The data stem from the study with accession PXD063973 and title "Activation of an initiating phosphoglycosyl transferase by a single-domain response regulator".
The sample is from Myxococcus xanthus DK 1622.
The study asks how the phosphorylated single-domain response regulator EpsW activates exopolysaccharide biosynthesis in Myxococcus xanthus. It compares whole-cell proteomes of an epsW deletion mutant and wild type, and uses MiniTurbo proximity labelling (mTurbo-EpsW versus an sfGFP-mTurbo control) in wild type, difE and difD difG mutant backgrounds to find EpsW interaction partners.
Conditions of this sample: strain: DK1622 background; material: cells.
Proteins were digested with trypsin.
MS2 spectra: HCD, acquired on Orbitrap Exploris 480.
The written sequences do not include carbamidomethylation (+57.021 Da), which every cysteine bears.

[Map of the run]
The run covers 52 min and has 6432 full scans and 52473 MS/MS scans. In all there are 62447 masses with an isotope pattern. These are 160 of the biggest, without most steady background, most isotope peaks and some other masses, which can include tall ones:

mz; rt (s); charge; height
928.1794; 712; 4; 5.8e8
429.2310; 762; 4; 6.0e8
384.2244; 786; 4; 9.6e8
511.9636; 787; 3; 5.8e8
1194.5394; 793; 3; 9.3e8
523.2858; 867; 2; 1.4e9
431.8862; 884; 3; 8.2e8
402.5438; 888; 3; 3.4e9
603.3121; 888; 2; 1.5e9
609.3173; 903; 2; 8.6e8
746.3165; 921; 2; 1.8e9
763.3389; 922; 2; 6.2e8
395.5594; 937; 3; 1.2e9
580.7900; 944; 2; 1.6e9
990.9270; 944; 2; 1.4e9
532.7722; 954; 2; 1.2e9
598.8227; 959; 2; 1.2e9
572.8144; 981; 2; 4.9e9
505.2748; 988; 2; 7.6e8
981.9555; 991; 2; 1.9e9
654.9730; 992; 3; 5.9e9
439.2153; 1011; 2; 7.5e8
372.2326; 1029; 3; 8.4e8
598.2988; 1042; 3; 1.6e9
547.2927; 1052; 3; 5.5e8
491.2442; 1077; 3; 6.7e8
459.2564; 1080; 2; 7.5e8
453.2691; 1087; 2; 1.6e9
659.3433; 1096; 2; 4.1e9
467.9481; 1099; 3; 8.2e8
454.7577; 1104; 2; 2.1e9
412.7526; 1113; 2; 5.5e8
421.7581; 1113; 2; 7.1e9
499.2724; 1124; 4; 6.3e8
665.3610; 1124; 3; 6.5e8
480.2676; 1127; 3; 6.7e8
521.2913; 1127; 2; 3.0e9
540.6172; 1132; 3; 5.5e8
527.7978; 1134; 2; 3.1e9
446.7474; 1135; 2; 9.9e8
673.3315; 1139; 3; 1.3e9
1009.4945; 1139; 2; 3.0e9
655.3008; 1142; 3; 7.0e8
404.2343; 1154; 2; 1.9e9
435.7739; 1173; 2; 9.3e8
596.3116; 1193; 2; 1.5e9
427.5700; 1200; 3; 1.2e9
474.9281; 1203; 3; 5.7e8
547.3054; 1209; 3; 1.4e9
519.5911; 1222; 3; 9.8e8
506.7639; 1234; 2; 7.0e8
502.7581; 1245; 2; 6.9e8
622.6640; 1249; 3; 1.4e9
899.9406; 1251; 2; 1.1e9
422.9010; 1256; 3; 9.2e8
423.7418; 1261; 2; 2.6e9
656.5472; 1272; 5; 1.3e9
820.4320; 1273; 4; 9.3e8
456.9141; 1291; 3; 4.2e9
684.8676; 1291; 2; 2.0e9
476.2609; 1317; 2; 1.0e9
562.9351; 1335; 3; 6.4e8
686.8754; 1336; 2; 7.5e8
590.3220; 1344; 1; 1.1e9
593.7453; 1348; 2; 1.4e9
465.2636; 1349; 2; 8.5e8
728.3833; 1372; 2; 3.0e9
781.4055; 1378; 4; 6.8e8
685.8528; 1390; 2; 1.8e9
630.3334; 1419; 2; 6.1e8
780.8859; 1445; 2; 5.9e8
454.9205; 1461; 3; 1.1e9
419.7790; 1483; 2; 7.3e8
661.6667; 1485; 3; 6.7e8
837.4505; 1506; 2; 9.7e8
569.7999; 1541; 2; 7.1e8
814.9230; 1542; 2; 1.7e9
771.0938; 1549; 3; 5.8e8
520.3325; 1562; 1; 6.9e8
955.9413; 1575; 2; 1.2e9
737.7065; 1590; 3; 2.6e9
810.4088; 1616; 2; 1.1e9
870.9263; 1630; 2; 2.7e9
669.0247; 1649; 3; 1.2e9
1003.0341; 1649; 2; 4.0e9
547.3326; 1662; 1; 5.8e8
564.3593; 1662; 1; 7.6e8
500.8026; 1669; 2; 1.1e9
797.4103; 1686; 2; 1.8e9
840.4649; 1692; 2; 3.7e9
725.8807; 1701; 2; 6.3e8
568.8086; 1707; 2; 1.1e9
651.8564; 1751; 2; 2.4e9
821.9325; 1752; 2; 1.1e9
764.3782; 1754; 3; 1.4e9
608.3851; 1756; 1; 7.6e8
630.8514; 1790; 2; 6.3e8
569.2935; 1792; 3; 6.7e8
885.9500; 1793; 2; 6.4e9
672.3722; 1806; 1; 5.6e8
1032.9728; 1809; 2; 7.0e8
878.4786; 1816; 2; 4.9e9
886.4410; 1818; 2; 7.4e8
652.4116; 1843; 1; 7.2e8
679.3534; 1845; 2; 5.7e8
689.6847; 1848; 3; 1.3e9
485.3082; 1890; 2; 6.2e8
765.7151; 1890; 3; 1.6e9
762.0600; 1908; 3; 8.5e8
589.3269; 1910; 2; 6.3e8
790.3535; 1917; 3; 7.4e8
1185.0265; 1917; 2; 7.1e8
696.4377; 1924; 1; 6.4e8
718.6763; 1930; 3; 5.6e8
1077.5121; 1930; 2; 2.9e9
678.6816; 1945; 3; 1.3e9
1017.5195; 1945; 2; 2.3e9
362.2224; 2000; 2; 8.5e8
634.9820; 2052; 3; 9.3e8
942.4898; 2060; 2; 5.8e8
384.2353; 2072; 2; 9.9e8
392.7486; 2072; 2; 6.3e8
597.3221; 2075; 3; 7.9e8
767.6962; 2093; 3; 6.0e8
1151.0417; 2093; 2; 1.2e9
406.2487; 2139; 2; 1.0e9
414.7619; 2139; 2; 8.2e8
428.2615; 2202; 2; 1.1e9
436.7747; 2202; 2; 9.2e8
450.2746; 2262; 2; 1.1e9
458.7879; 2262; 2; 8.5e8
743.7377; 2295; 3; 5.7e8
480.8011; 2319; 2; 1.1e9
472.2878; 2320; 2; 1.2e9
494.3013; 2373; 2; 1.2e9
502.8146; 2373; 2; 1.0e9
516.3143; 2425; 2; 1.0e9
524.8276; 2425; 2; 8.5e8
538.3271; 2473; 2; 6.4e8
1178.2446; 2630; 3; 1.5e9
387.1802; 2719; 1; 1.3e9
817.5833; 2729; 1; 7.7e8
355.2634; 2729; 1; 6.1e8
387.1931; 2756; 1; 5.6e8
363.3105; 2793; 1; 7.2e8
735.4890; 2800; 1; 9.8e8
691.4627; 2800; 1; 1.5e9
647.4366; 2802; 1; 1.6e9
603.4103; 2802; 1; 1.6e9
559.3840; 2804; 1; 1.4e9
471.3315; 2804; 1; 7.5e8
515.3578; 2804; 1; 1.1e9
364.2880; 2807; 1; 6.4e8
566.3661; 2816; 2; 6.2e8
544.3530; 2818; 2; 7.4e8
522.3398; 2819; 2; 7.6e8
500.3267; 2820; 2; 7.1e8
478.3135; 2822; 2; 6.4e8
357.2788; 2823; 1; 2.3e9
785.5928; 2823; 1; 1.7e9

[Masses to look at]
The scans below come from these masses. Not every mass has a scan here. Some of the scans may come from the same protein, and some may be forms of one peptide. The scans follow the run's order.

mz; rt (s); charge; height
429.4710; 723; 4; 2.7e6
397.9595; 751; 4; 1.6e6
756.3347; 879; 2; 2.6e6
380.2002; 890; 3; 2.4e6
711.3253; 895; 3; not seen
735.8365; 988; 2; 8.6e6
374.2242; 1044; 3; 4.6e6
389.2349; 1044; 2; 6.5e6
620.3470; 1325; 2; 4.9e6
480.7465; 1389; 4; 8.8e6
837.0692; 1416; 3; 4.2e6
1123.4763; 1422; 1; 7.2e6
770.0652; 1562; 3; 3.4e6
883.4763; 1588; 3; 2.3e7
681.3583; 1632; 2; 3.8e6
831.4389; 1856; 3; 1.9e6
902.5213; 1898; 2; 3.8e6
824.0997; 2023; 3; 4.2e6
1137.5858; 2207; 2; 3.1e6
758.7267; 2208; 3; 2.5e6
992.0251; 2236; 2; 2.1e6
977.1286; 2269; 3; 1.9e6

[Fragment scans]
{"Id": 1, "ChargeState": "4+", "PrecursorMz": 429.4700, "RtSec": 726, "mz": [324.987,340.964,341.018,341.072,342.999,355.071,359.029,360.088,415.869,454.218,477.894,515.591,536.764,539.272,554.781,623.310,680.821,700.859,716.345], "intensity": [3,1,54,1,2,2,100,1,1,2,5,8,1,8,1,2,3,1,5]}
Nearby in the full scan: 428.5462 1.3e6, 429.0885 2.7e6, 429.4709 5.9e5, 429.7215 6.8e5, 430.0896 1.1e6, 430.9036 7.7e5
Identified fragments: 554.781 [y9++], 623.310 [y10++], 415.869 [y10+++], 680.821 [y11++], 454.218 [y11+++], 716.345 [y12++], 477.894 [y12+++], 515.591 [y13+++], 539.272 [y14+++]
Sequence: VALADHELDRGHPER
Estimated probability: 90%
From: Conserved domain protein (MXAN_1193, Q1DD21)

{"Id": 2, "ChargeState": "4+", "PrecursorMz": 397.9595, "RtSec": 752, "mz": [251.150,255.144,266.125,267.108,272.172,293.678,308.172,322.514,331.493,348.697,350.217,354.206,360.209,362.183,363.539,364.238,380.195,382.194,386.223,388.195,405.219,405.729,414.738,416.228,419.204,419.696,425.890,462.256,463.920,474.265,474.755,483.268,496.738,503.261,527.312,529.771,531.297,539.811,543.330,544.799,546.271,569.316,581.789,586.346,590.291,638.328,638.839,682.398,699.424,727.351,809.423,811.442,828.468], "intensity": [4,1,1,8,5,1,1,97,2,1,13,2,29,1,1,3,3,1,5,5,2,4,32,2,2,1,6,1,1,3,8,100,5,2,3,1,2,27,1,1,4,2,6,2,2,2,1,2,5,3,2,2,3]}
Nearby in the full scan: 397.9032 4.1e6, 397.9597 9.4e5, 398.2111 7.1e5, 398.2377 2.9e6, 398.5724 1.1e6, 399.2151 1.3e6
Identified fragments: 272.172 [y2], 416.228 [y4], 503.261 [y5], 590.291 [y6], 727.351 [y7], 496.738 [y9++], 331.493 [y9+++], 546.271 [y10++], 581.789 [y11++], 388.195 [y11+++], 638.328 [y12++], 425.890 [y12+++], 255.144 [y2-NH3], 419.204 [y8-H2O++], 419.696 [y8-NH3++]
Sequence: EALLAVHQHSSGSPR
Estimated probability: 90%
From: General secretion pathway protein A (MXAN_5765, Q1D0C1)

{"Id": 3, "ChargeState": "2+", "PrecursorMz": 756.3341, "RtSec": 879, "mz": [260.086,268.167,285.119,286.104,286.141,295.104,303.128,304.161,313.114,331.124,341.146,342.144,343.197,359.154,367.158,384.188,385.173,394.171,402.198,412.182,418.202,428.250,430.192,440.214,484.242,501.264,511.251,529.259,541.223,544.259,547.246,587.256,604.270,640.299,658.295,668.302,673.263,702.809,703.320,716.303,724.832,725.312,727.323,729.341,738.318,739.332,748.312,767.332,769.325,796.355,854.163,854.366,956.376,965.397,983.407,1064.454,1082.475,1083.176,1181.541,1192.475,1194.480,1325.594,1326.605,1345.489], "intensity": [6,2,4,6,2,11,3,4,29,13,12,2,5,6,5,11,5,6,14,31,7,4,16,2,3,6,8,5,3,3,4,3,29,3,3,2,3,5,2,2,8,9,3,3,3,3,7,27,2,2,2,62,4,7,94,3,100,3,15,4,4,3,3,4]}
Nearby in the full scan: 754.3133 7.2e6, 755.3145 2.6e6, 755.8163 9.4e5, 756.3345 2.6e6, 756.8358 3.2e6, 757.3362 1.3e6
Identified fragments: 304.161 [y2], 418.202 [y3], 547.246 [y4], 604.270 [y5], 767.332 [y6], 854.366 [y7], 983.407 [y8], 1082.475 [y9], 1181.541 [y10], 1325.594 [y12], 331.124 [b4], 430.192 [b5], 529.259 [b6], 965.397 [y8-H2O], 1064.454 [y9-H2O], 313.114 [b4-H2O], 412.182 [b5-H2O], 511.251 [b6-H2O], 640.299 [b7-H2O], 727.323 [b8-H2O], 303.128 [a4], 402.198 [a5], 501.264 [a6], 260.086 [int(DGS)], 343.197 [int(GSVV)], 359.154 [int(DGSV)], 1326.605 [y12 iso1]
Sequence: ADGSVVESYGENER
Estimated probability: 99%
From: Conserved domain protein (MXAN_1193, Q1DD21)

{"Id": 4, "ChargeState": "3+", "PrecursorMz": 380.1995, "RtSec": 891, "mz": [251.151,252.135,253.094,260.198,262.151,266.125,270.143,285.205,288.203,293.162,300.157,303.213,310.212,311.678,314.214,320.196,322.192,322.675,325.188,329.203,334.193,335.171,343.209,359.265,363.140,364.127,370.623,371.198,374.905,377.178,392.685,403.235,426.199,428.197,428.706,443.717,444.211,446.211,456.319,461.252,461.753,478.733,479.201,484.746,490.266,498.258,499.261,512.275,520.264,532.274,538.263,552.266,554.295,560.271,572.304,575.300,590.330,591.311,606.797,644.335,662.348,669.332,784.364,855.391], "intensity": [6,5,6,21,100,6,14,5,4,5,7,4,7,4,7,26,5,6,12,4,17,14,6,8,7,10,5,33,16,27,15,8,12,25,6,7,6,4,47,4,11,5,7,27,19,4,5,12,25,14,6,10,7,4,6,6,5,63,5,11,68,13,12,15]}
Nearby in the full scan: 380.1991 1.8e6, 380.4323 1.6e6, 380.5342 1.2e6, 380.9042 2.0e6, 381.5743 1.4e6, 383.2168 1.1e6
Relative to scan 1, the neutral mass is about 576.27 Da lighter. Moved by the same mass, divided by the ion's charge: that scan's y10++ to 335.171 (y5++ here), y11++ to 392.685 (y6++ here), y12++ to 428.197 (y7++ here).
Identified fragments: 403.235 [y3], 532.274 [y4], 669.332 [y5], 335.171 [y5++], 784.364 [y6], 392.685 [y6++], 855.391 [y7], 428.197 [y7++], 484.746 [y8++], 520.264 [y9++]
Sequence: VALADHELDR
Estimated probability: 99%
From: Conserved domain protein (MXAN_1193, Q1DD21)
Another precursor seems to contribute: EKADKLPVLK, charge 3, m/z 380.90; its peaks: 260.198 [y2], 359.265 [y3], 444.211 [b4], 456.319 [y4], 572.304 [b5]

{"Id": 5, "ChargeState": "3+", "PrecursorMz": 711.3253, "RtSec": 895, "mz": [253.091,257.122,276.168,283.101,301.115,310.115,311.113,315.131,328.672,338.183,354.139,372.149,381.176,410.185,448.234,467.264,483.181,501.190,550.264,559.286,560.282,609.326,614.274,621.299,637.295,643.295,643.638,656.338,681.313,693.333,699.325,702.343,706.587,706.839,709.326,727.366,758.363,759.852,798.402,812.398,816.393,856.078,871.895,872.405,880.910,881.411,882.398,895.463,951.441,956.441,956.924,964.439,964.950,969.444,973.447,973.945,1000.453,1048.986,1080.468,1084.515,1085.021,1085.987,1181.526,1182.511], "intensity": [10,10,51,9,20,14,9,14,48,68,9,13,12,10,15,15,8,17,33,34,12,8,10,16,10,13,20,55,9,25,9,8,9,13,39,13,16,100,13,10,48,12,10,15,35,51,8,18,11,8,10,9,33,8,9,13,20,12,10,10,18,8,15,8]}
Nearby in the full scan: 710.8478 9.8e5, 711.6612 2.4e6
Identified fragments: 338.183 [y2], 550.264 [y4], 621.299 [y5], 758.363 [y6], 1000.453 [y9], 637.295 [y12++], 709.326 [y14++], 759.852 [y15++], 816.393 [y16++], 880.910 [y17++], 973.447 [y20++], 301.115 [b4], 372.149 [b5], 501.190 [b6], 614.274 [b7], 871.895 [y17-H2O++], 872.405 [y17-NH3++], 964.439 [y20-H2O++], 964.950 [y20-NH3++], 283.101 [b4-H2O], 354.139 [b5-H2O], 483.181 [b6-H2O], 315.131 [int(GGAE)], 881.411 [y17++ iso1], 973.945 [y20++ iso1]
Sequence: ADGGAEITGSSSVGGQHAPDYR
Estimated probability: 99%
From: Conserved domain protein (MXAN_1193, Q1DD21)

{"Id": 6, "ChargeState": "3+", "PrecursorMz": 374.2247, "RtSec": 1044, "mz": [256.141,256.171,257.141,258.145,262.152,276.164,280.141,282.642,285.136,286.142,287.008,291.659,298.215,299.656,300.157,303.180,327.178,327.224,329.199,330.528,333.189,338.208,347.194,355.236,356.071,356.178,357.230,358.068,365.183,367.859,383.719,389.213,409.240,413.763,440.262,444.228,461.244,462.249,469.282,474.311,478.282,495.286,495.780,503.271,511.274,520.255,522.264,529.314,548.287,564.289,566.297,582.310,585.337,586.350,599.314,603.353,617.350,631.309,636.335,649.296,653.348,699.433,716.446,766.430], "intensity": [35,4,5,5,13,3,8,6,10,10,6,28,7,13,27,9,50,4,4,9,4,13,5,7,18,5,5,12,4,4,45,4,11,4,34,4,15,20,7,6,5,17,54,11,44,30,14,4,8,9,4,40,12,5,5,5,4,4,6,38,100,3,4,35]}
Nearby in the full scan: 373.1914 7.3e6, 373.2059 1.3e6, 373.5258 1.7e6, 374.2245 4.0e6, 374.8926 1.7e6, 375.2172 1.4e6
Identified fragments: 303.180 [y2], 511.274 [y4], 256.141 [y4++], 582.310 [y5], 291.659 [y5++], 653.348 [y6], 327.178 [y6++], 766.430 [y7], 383.719 [y7++], 440.262 [y8++], 355.236 [b3], 495.780 [y9-NH3++], 338.208 [b3-NH3], 280.141 [int(AAH)], 298.215 [int(LLA)]
Sequence: LQLLAAHAQR
Estimated probability: 99%
From: Conserved domain protein (MXAN_1193, Q1DD21)

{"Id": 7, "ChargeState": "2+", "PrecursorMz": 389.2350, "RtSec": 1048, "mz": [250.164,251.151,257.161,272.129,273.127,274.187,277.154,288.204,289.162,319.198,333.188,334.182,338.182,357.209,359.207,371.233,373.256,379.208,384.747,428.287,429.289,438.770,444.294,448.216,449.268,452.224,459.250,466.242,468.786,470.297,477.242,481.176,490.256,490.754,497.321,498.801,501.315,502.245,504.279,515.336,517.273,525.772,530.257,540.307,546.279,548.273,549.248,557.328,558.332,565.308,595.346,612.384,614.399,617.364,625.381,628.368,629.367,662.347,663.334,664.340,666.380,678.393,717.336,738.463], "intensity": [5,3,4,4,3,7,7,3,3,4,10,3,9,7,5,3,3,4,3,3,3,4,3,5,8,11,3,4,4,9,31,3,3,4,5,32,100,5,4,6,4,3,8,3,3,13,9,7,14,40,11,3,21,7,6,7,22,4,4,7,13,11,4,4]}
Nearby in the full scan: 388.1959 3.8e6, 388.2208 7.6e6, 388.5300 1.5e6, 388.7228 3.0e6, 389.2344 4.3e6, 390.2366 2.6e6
Identified fragments: 274.187 [y2], 373.256 [y3], 444.294 [y4], 501.315 [y5], 614.399 [y6], 277.154 [b2], 504.279 [b5], 257.161 [y2-NH3]
Sequence: YLGAVVR
Estimated probability: 85%
From: Aha1 domain protein (MXAN_5618, Q1D0R6)

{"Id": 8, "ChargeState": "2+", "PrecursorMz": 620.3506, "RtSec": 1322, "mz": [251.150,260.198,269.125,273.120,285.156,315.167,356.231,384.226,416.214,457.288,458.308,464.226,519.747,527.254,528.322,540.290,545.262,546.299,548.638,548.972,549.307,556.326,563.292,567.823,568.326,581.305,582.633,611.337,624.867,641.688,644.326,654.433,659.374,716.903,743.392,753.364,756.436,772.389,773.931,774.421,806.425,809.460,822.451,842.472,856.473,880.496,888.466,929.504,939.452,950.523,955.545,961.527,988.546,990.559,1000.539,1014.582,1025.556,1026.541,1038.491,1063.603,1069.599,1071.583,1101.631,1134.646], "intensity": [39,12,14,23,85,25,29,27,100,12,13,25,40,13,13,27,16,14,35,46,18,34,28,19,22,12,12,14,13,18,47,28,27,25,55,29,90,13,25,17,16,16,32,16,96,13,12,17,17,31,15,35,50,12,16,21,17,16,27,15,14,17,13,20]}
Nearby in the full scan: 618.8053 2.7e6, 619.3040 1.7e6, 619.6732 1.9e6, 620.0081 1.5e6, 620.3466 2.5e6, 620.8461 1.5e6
Identified fragments: 416.214 [y4], 545.262 [y5], 644.326 [y6], 743.392 [y7], 856.473 [y8], 955.545 [y9], 1069.599 [y10], 285.156 [b3], 384.226 [b4], 527.254 [y5-H2O], 356.231 [a4], 611.337 [precursor-H2O++]
Sequence: VANVLVVEPN[+0.9840]GK
Estimated probability: 95%
From: Conserved domain protein (MXAN_1193, Q1DD21)

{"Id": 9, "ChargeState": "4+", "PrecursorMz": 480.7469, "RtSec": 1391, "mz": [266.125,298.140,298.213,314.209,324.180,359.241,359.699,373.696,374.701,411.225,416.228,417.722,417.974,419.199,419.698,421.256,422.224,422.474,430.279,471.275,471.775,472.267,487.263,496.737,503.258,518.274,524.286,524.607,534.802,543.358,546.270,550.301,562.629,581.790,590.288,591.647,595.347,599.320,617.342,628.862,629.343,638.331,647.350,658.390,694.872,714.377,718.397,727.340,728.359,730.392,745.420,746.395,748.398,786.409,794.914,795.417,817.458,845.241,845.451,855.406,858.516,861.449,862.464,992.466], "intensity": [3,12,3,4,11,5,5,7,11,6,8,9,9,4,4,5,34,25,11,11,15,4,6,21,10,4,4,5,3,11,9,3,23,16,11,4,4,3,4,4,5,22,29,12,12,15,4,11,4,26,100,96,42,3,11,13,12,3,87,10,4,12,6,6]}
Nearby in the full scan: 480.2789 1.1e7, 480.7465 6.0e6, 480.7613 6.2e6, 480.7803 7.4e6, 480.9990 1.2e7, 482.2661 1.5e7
Against scan 2, the neutral mass is about 331.15 Da heavier. Shared peaks include that scan's y4, y5, y6, y9++, y10++, y11++ and y12++.
Identified fragments: 416.228 [y4], 503.258 [y5], 590.288 [y6], 855.406 [y8], 992.466 [y9], 496.737 [y9++], 546.270 [y10++], 581.790 [y11++], 638.331 [y12++], 694.872 [y13++], 730.392 [y14++], 487.263 [y14+++], 794.914 [y15++], 562.629 [y16+++], 422.224 [y16++++], 419.199 [y8-H2O++], 419.698 [y8-NH3++], 524.286 [b10-H2O++], 298.140 [int(PEA)], 298.213 [int(ALL)], 411.225 [int(PEAL)], 421.256 [int(LAVH)], 595.347 [int(PEALLA)], 422.474 [y16++++ iso1], 795.417 [y15++ iso1]
Sequence: FSPEALLAVHQHSSGSPR
Estimated probability: 99%
From: General secretion pathway protein A (MXAN_5765, Q1D0C1)

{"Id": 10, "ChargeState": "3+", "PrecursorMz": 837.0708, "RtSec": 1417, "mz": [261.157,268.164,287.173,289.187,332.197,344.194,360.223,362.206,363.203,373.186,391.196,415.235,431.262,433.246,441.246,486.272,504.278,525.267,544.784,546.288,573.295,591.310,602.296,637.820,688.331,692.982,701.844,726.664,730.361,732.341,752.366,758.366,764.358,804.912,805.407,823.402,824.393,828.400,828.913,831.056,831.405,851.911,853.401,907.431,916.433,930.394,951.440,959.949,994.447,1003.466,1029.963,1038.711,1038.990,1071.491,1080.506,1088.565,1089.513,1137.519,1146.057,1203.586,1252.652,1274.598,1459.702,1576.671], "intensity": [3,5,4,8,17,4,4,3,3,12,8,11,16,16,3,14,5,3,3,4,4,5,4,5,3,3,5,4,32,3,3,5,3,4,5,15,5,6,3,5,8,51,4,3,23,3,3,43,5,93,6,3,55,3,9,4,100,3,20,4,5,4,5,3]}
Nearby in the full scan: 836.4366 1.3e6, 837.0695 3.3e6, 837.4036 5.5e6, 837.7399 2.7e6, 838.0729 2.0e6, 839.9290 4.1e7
Identified fragments: 289.187 [y3], 360.223 [y4], 431.262 [y5], 546.288 [y6], 732.341 [y8], 1088.565 [y11], 544.784 [y11++], 1203.586 [y12], 602.296 [y12++], 637.820 [y13++], 701.844 [y14++], 1459.702 [y15], 730.361 [y15++], 823.402 [y16++], 851.911 [y17++], 916.433 [y18++], 959.949 [y19++], 1003.466 [y20++], 1038.990 [y21++], 1089.513 [y22++], 1146.057 [y23++], 332.197 [b3], 433.246 [b4], 504.278 [b5], 591.310 [b6], 907.431 [y18-H2O++], 951.440 [y19-NH3++], 994.447 [y20-H2O++], 1029.963 [y21-H2O++], 1080.506 [y22-H2O++], 415.235 [b4-H2O], 486.272 [b5-H2O], 573.295 [b6-H2O], 1137.519 [b23-H2O++], 831.056 [precursor-H2O+++], 831.405 [precursor-NH3+++], 261.157 [int(FI)], 362.206 [int(FIT)]
Sequence: AFITASSEGWGQADVTRGEDAAAAK
Estimated probability: 99%
From: Aha1 domain protein (MXAN_5618, Q1D0R6)

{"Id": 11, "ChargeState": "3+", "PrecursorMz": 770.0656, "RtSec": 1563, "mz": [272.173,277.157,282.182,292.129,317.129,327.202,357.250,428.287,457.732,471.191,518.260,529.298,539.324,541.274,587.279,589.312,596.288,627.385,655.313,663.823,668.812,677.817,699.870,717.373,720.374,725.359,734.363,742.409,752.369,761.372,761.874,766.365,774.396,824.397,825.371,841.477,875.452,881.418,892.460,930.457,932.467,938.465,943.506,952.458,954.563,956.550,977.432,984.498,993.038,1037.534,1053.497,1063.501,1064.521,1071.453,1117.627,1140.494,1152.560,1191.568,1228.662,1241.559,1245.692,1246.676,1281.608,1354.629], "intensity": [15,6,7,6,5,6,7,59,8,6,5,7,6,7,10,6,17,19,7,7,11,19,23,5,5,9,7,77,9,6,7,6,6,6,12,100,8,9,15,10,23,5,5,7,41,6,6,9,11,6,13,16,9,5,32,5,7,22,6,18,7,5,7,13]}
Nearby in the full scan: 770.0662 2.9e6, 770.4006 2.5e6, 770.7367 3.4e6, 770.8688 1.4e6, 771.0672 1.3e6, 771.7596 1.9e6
Identified fragments: 428.287 [y4], 627.385 [y6], 742.409 [y7], 841.477 [y8], 954.563 [y9], 1117.627 [y10], 1245.692 [y11], 529.298 [b5], 717.373 [b7], 774.396 [b8], 875.452 [b9], 932.467 [b10], 1063.501 [b11], 1191.568 [b12], 596.288 [b12++], 1354.629 [b13], 677.817 [b13++], 734.363 [b14++], 539.324 [y5-NH3], 1228.662 [y11-NH3], 457.732 [b10-H2O++], 587.279 [b12-H2O++], 668.812 [b13-H2O++], 725.359 [b14-H2O++], 277.157 [int(YL)], 282.182 [int(PLA)], 292.129 [int(QY)], 317.129 [int(GMQ)]
Sequence: TLKGESTGTGMQYLVDAQPLAK
Estimated probability: 99%
From: Conserved domain protein (MXAN_1193, Q1DD21)

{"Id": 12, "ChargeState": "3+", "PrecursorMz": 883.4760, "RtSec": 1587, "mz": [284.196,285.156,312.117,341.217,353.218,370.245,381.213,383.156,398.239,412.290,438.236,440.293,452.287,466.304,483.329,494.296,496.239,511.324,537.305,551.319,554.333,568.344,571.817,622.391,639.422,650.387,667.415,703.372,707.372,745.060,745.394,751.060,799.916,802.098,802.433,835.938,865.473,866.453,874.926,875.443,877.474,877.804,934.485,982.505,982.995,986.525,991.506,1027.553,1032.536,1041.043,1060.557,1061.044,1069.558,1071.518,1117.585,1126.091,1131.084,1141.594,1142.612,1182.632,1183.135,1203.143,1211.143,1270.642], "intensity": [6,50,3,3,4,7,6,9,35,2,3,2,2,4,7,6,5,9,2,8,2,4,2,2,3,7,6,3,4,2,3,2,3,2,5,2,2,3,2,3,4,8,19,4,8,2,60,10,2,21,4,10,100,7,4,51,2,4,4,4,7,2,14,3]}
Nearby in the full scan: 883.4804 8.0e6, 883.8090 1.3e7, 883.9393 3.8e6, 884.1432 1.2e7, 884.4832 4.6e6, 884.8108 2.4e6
Identified fragments: 802.433 [y8], 986.525 [y10], 571.817 [y11++], 707.372 [y14++], 799.916 [y16++], 934.485 [y19++], 991.506 [y20++], 1041.043 [y21++], 1069.558 [y22++], 1126.091 [y23++], 1182.632 [y24++], 1211.143 [y25++], 285.156 [b3], 398.239 [b4], 511.324 [b5], 568.344 [b6], 667.415 [b7], 875.443 [y18-NH3++], 982.505 [y20-H2O++], 982.995 [y20-NH3++], 1032.536 [y21-NH3++], 1061.044 [y22-NH3++], 1117.585 [y23-NH3++], 381.213 [b4-NH3], 494.296 [b5-NH3], 551.319 [b6-NH3], 650.387 [b7-NH3], 865.473 [b9-NH3], 370.245 [a4], 483.329 [a5], 639.422 [a7], 877.474 [precursor-H2O+++], 877.804 [precursor-NH3+++], 284.196 [int(LGL)], 341.217 [int(GLLG)], 1183.135 [y24++ iso1]
Sequence: NLGLLGVNTPAGQAAERPSASASTLPR
Estimated probability: 90%
From: General secretion pathway protein A (MXAN_5765, Q1D0C1)

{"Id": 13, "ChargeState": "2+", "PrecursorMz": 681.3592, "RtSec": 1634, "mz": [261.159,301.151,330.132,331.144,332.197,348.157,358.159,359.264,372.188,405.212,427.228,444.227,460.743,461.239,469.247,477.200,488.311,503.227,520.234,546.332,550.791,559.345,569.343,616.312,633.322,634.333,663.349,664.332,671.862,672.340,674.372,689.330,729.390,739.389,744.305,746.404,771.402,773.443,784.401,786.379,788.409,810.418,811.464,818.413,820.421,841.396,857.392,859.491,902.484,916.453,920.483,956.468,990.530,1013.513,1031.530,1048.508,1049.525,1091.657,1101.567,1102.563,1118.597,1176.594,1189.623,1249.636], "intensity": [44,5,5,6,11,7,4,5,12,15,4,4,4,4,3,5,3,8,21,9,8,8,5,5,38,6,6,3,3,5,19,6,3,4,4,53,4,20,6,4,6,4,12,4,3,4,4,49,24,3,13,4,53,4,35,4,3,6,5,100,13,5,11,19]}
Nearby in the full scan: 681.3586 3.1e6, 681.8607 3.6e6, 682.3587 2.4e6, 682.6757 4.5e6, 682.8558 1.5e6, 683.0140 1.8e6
Identified fragments: 405.212 [y3], 520.234 [y4], 633.322 [y5], 746.404 [y6], 859.491 [y7], 990.530 [y8], 1118.597 [y9], 1189.623 [y10], 372.188 [b4], 503.227 [b5], 616.312 [b6], 729.390 [b7], 1101.567 [y9-NH3], 550.791 [y9-H2O++], 301.151 [int(TAQ)], 331.144 [int(AQM)], 444.227 [int(AQML)]
Sequence: ATAQMLLLDTER
Estimated probability: 99%
From: Conserved domain protein (MXAN_1193, Q1DD21)

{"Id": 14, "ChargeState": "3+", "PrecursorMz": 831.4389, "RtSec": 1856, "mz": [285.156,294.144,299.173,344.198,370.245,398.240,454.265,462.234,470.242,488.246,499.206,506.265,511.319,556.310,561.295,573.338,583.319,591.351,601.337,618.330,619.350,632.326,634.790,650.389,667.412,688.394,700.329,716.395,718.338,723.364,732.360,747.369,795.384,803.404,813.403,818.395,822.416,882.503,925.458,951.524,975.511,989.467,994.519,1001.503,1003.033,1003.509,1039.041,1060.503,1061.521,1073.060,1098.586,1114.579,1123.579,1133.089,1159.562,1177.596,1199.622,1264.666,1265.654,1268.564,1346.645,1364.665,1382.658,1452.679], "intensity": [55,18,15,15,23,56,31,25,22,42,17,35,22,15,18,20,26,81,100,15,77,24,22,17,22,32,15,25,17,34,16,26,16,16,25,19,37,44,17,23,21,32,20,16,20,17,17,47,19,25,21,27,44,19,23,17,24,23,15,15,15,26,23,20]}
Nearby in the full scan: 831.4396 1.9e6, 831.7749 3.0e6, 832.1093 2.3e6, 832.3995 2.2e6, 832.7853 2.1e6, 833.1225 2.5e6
Relative to scan 12, this peptide measures about 156.11 Da lighter. The peaks in common include that scan's b3, b4, b5 and b7. Moved by the same mass, divided by the ion's charge: that scan's y25++ to 1133.089 (y24++ here).
Identified fragments: 1133.089 [y24++], 285.156 [b3], 398.240 [b4], 511.319 [b5], 667.412 [b7], 882.503 [b9], 1003.033 [b21++], 1039.041 [y22-H2O++], 650.389 [b7-NH3], 994.519 [b21-NH3++], 1073.060 [b23-H2O++], 1123.579 [b24-H2O++], 370.245 [a4]
Sequence: NLGLLGVNTPAGQAAERPSASASTLP
Estimated probability: 90%
From: General secretion pathway protein A (MXAN_5765, Q1D0C1)

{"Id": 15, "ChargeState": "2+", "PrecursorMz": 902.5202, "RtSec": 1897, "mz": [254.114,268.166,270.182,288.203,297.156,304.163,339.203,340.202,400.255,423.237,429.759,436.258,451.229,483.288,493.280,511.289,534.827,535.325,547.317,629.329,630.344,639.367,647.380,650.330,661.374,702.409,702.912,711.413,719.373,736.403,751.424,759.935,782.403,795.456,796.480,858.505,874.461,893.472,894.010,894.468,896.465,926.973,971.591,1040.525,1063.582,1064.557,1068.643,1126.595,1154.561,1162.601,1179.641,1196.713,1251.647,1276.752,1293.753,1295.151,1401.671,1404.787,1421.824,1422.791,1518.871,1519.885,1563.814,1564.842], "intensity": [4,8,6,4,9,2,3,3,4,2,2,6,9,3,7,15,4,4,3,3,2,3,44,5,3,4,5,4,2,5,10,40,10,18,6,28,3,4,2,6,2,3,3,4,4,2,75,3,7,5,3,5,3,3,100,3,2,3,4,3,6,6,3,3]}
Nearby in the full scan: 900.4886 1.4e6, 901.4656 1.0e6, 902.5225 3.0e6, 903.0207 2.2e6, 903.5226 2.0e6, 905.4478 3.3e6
Identified fragments: 288.203 [y2], 547.317 [y5], 858.505 [y8], 429.759 [y8++], 971.591 [y9], 1068.643 [y10], 534.827 [y10++], 1196.713 [y11], 1293.753 [y12], 647.380 [y12++], 1421.824 [y13], 711.413 [y13++], 1518.871 [y14], 759.935 [y14++], 795.456 [y15++], 511.289 [b5], 736.403 [b7], 1404.787 [y13-NH3], 702.409 [y13-H2O++], 751.424 [y14-NH3++], 268.166 [b3-H2O], 493.280 [b5-H2O], 719.373 [b7-NH3], 894.010 [precursor-NH3++], 297.156 [int(APQ)], 339.203 [int(QPL)], 436.258 [int(PQPL)], 451.229 [int(PQPQ)], 535.325 [y10++ iso1], 702.912 [y13-H2O++ iso1], 1519.885 [y14 iso1]
Sequence: LTAPQPQPLPTLTSALR
Estimated probability: 99%
From: Conserved domain protein (MXAN_1193, Q1DD21)

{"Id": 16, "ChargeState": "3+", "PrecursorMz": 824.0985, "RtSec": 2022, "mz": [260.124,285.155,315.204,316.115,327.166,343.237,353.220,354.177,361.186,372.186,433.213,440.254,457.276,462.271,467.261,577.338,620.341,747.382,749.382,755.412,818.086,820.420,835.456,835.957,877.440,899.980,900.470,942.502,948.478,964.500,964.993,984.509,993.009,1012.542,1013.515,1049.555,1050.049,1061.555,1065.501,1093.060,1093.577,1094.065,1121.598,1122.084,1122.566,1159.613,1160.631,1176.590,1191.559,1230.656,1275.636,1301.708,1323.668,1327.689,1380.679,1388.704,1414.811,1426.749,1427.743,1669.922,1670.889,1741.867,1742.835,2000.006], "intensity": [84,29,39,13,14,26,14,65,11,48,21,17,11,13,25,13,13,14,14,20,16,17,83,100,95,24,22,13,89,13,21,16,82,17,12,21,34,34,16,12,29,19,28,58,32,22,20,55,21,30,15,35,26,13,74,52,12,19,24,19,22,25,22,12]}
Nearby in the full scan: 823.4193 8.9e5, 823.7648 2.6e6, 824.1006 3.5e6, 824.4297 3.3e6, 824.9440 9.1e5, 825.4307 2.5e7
Identified fragments: 343.237 [y3], 577.338 [y5], 1012.542 [y9], 1159.613 [y10], 1230.656 [y11], 1301.708 [y12], 1414.811 [y13], 1669.922 [y16], 835.456 [y16++], 899.980 [y17++], 964.500 [y18++], 993.009 [y19++], 1049.555 [y20++], 1093.060 [y21++], 1121.598 [y22++], 285.155 [b3], 372.186 [b4], 984.509 [y19-NH3++], 354.177 [b4-H2O], 467.261 [b5-H2O], 818.086 [precursor-NH3+++], 316.115 [int(GEE)], 440.254 [int(PASLA)], 835.957 [y16++ iso1], 964.993 [y18++ iso1], 1050.049 [y20++ iso1]
Sequence: NLGSIGEEPASLAAFNHAIAYVPK via the M+1 peak
Estimated probability: 99%
From: Conserved domain protein (MXAN_1193, Q1DD21)

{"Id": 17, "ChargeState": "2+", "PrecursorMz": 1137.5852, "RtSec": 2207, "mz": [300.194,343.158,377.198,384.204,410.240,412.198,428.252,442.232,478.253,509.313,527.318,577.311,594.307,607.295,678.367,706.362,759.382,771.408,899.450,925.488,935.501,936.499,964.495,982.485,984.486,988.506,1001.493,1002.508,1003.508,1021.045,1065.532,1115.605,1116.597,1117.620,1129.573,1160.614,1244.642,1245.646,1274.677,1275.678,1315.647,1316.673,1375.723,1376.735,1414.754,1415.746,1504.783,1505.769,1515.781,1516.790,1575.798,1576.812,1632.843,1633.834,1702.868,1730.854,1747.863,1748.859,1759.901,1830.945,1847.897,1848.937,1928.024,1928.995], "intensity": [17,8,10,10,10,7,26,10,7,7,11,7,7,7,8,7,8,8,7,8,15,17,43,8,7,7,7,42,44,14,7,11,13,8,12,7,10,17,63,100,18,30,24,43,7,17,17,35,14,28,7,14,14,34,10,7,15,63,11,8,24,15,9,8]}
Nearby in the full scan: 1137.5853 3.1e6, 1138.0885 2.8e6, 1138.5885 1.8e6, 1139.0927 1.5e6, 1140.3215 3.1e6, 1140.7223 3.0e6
Identified fragments: 478.253 [y4], 607.295 [y5], 706.362 [y6], 1002.508 [y9], 1115.605 [y10], 1244.642 [y11], 1414.754 [y13], 1515.781 [y14], 759.382 [b7], 984.486 [y9-H2O], 1003.508 [y9 iso1]
Sequence: YALPAGWTVAELPQAVEETTK
Estimated probability: 90%
From: Conserved domain protein (MXAN_1193, Q1DD21)
Another precursor seems to contribute: SIVQVDGAETPLEGSLTSLMAR, charge 2, m/z 1137.59; its peaks: 300.194 [b3], 377.198 [y3], 428.252 [b4], 527.318 [b5], 577.311 [y5], 678.367 [y6], 899.450 [b9], 935.501 [y9], 1274.677 [y12], 1375.723 [y13], 1747.863 [y17]

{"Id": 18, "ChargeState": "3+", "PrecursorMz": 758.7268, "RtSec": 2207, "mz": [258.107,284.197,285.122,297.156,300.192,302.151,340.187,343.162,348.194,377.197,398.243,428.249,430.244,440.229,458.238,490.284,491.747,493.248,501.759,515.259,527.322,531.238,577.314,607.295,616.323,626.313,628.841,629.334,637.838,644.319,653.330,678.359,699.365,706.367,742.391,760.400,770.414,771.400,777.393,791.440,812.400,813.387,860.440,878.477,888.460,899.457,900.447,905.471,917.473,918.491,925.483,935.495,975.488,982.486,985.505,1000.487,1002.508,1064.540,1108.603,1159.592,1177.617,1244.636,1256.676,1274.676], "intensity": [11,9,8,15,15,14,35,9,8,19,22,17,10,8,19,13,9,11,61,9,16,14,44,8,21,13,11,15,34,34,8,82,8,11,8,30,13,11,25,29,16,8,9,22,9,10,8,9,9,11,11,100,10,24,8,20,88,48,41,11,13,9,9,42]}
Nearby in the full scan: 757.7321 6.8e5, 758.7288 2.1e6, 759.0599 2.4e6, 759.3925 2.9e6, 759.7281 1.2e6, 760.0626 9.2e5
The same neutral mass as scan 17, at another charge and at about the same time. Shared peaks include that scan's y5, y6, y9 and y11.
Identified fragments: 607.295 [y5], 706.367 [y6], 777.393 [y7], 905.471 [y8], 1002.508 [y9], 501.759 [y9++], 1244.636 [y11], 348.194 [b3], 860.440 [b8], 1159.592 [b11], 493.248 [y9-NH3++], 699.365 [y13-NH3++]
Sequence: YALPAGWTVAELPQAVEETTK
Estimated probability: 90%
From: Conserved domain protein (MXAN_1193, Q1DD21)
Another precursor seems to contribute: SIVQVDGAETPLEGSLTSLMAR, charge 3, m/z 758.73; its peaks: 300.192 [b3], 377.197 [y3], 428.249 [b4], 490.284 [y4], 527.322 [b5], 577.314 [y5], 678.359 [y6], 878.477 [y8], 899.457 [b9], 1064.540 [y10], 1274.676 [y12]

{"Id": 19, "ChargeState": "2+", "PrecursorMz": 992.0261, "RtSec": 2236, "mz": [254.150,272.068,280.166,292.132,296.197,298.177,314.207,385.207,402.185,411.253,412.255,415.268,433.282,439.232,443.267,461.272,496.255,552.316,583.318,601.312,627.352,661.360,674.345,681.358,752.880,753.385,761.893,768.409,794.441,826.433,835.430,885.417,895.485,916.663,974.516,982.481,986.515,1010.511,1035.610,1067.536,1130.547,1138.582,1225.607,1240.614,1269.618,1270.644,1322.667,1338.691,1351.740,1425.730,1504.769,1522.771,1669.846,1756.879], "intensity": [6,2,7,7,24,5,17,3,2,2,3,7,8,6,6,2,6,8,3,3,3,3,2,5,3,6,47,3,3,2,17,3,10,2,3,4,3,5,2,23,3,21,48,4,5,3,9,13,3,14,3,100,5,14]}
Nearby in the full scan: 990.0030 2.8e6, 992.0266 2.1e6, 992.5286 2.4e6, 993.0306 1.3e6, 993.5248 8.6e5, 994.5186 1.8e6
Identified fragments: 439.232 [y3], 552.316 [y4], 681.358 [y5], 794.441 [y6], 895.485 [y7], 1010.511 [y8], 1067.536 [y9], 1138.582 [y10], 1225.607 [y11], 1338.691 [y12], 1425.730 [y13], 1522.771 [y14], 761.893 [y14++], 1669.846 [y15], 835.430 [y15++], 1756.879 [y16], 314.207 [b3], 461.272 [b4], 1504.769 [y14-H2O], 752.880 [y14-H2O++], 753.385 [y14-NH3++], 826.433 [y15-H2O++], 296.197 [b3-H2O], 443.267 [b4-H2O], 627.352 [b6-H2O], 433.282 [a4], 280.166 [int(PSL-H2O)], 298.177 [int(PSL)], 385.207 [int(PSLS)]
Sequence: ILSFPSLSAGDTLELTYR
Estimated probability: 99%
From: Conserved domain protein (MXAN_1193, Q1DD21)

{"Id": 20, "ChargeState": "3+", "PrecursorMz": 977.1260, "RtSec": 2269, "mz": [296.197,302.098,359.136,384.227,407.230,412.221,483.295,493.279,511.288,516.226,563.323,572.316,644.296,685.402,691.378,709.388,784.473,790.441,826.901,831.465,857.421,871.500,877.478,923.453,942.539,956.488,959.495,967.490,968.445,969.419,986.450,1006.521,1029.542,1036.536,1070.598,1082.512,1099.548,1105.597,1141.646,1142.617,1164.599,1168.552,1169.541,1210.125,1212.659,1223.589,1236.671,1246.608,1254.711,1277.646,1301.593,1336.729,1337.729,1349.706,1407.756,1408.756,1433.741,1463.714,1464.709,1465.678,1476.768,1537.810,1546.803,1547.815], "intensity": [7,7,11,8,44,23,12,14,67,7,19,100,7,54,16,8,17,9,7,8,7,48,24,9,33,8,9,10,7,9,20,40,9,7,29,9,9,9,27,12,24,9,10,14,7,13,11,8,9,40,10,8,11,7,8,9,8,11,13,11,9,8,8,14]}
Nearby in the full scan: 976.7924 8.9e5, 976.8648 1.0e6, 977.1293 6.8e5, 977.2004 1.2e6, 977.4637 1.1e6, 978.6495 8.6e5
Identified fragments: 407.230 [y3], 563.323 [y5], 691.378 [y6], 790.441 [y7], 877.478 [y8], 1006.521 [y9], 1105.597 [y10], 1277.646 [y12], 1463.714 [y13], 516.226 [b5], 644.296 [b6], 986.450 [b9], 1099.548 [b10], 1301.593 [b12], 968.445 [b9-H2O], 969.419 [b9-NH3], 1082.512 [b10-NH3], 1168.552 [b11-H2O], 1169.541 [b11-NH3], 359.136 [int(WGD)], 384.227 [int(VQGV)], 1464.709 [y13 iso1]
Sequence: LDDTAQDNLLSDYWGDVESVQGVYPK via the M+2 peak
Estimated probability: 99%
From: Conserved domain protein (MXAN_1193, Q1DD21)

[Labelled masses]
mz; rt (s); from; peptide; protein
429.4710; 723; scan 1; VALADHELDRGHPER; Conserved domain protein (Q1DD21)
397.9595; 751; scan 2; EALLAVHQHSSGSPR; General secretion pathway protein A (Q1D0C1)
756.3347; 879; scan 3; ADGSVVESYGENER; Conserved domain protein (Q1DD21)
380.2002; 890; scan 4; VALADHELDR; Conserved domain protein (Q1DD21)
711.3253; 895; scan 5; ADGGAEITGSSSVGGQHAPDYR; Conserved domain protein (Q1DD21)
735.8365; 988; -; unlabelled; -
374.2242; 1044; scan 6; LQLLAAHAQR; Conserved domain protein (Q1DD21)
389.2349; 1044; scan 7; YLGAVVR; Aha1 domain protein (Q1D0R6)
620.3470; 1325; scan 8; VANVLVVEPN[+0.9840]GK; Conserved domain protein (Q1DD21)
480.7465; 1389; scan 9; FSPEALLAVHQHSSGSPR; General secretion pathway protein A (Q1D0C1)
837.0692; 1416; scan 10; AFITASSEGWGQADVTRGEDAAAAK; Aha1 domain protein (Q1D0R6)
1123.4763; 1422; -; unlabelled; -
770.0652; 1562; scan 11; TLKGESTGTGMQYLVDAQPLAK; Conserved domain protein (Q1DD21)
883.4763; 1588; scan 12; NLGLLGVNTPAGQAAERPSASASTLPR; General secretion pathway protein A (Q1D0C1)
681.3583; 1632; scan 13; ATAQMLLLDTER; Conserved domain protein (Q1DD21)
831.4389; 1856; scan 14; NLGLLGVNTPAGQAAERPSASASTLP; General secretion pathway protein A (Q1D0C1)
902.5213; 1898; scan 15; LTAPQPQPLPTLTSALR; Conserved domain protein (Q1DD21)
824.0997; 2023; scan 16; NLGSIGEEPASLAAFNHAIAYVPK via the M+1 peak; Conserved domain protein (Q1DD21)
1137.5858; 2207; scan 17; YALPAGWTVAELPQAVEETTK; Conserved domain protein (Q1DD21)
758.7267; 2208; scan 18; YALPAGWTVAELPQAVEETTK; Conserved domain protein (Q1DD21)
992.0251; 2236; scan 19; ILSFPSLSAGDTLELTYR; Conserved domain protein (Q1DD21)
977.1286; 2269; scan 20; LDDTAQDNLLSDYWGDVESVQGVYPK via the M+2 peak; Conserved domain protein (Q1DD21)

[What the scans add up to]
- Scans 1, 3, 4, 5, 6, 8, 11, 13, 15, 16, 17, 18, 19 and 20: 13 peptides of Conserved domain protein (MXAN_1193, Q1DD21). These scans cover residues 84-95, 279-295, 345-354, 379-393, 587-608, 678-691, 708-751, 931-954, 977-988, 1014-1035 and 1134-1154 of its 1219 residues.
- Scans 2, 9, 12 and 14: 4 peptides of General secretion pathway protein A (MXAN_5765, Q1D0C1). These scans cover residues 218-235 and 267-293 of its 314 residues.
- Scans 7 and 10: 2 peptides of Aha1 domain protein (MXAN_5618, Q1D0R6). These scans cover residues 7-13 and 172-196 of its 219 residues.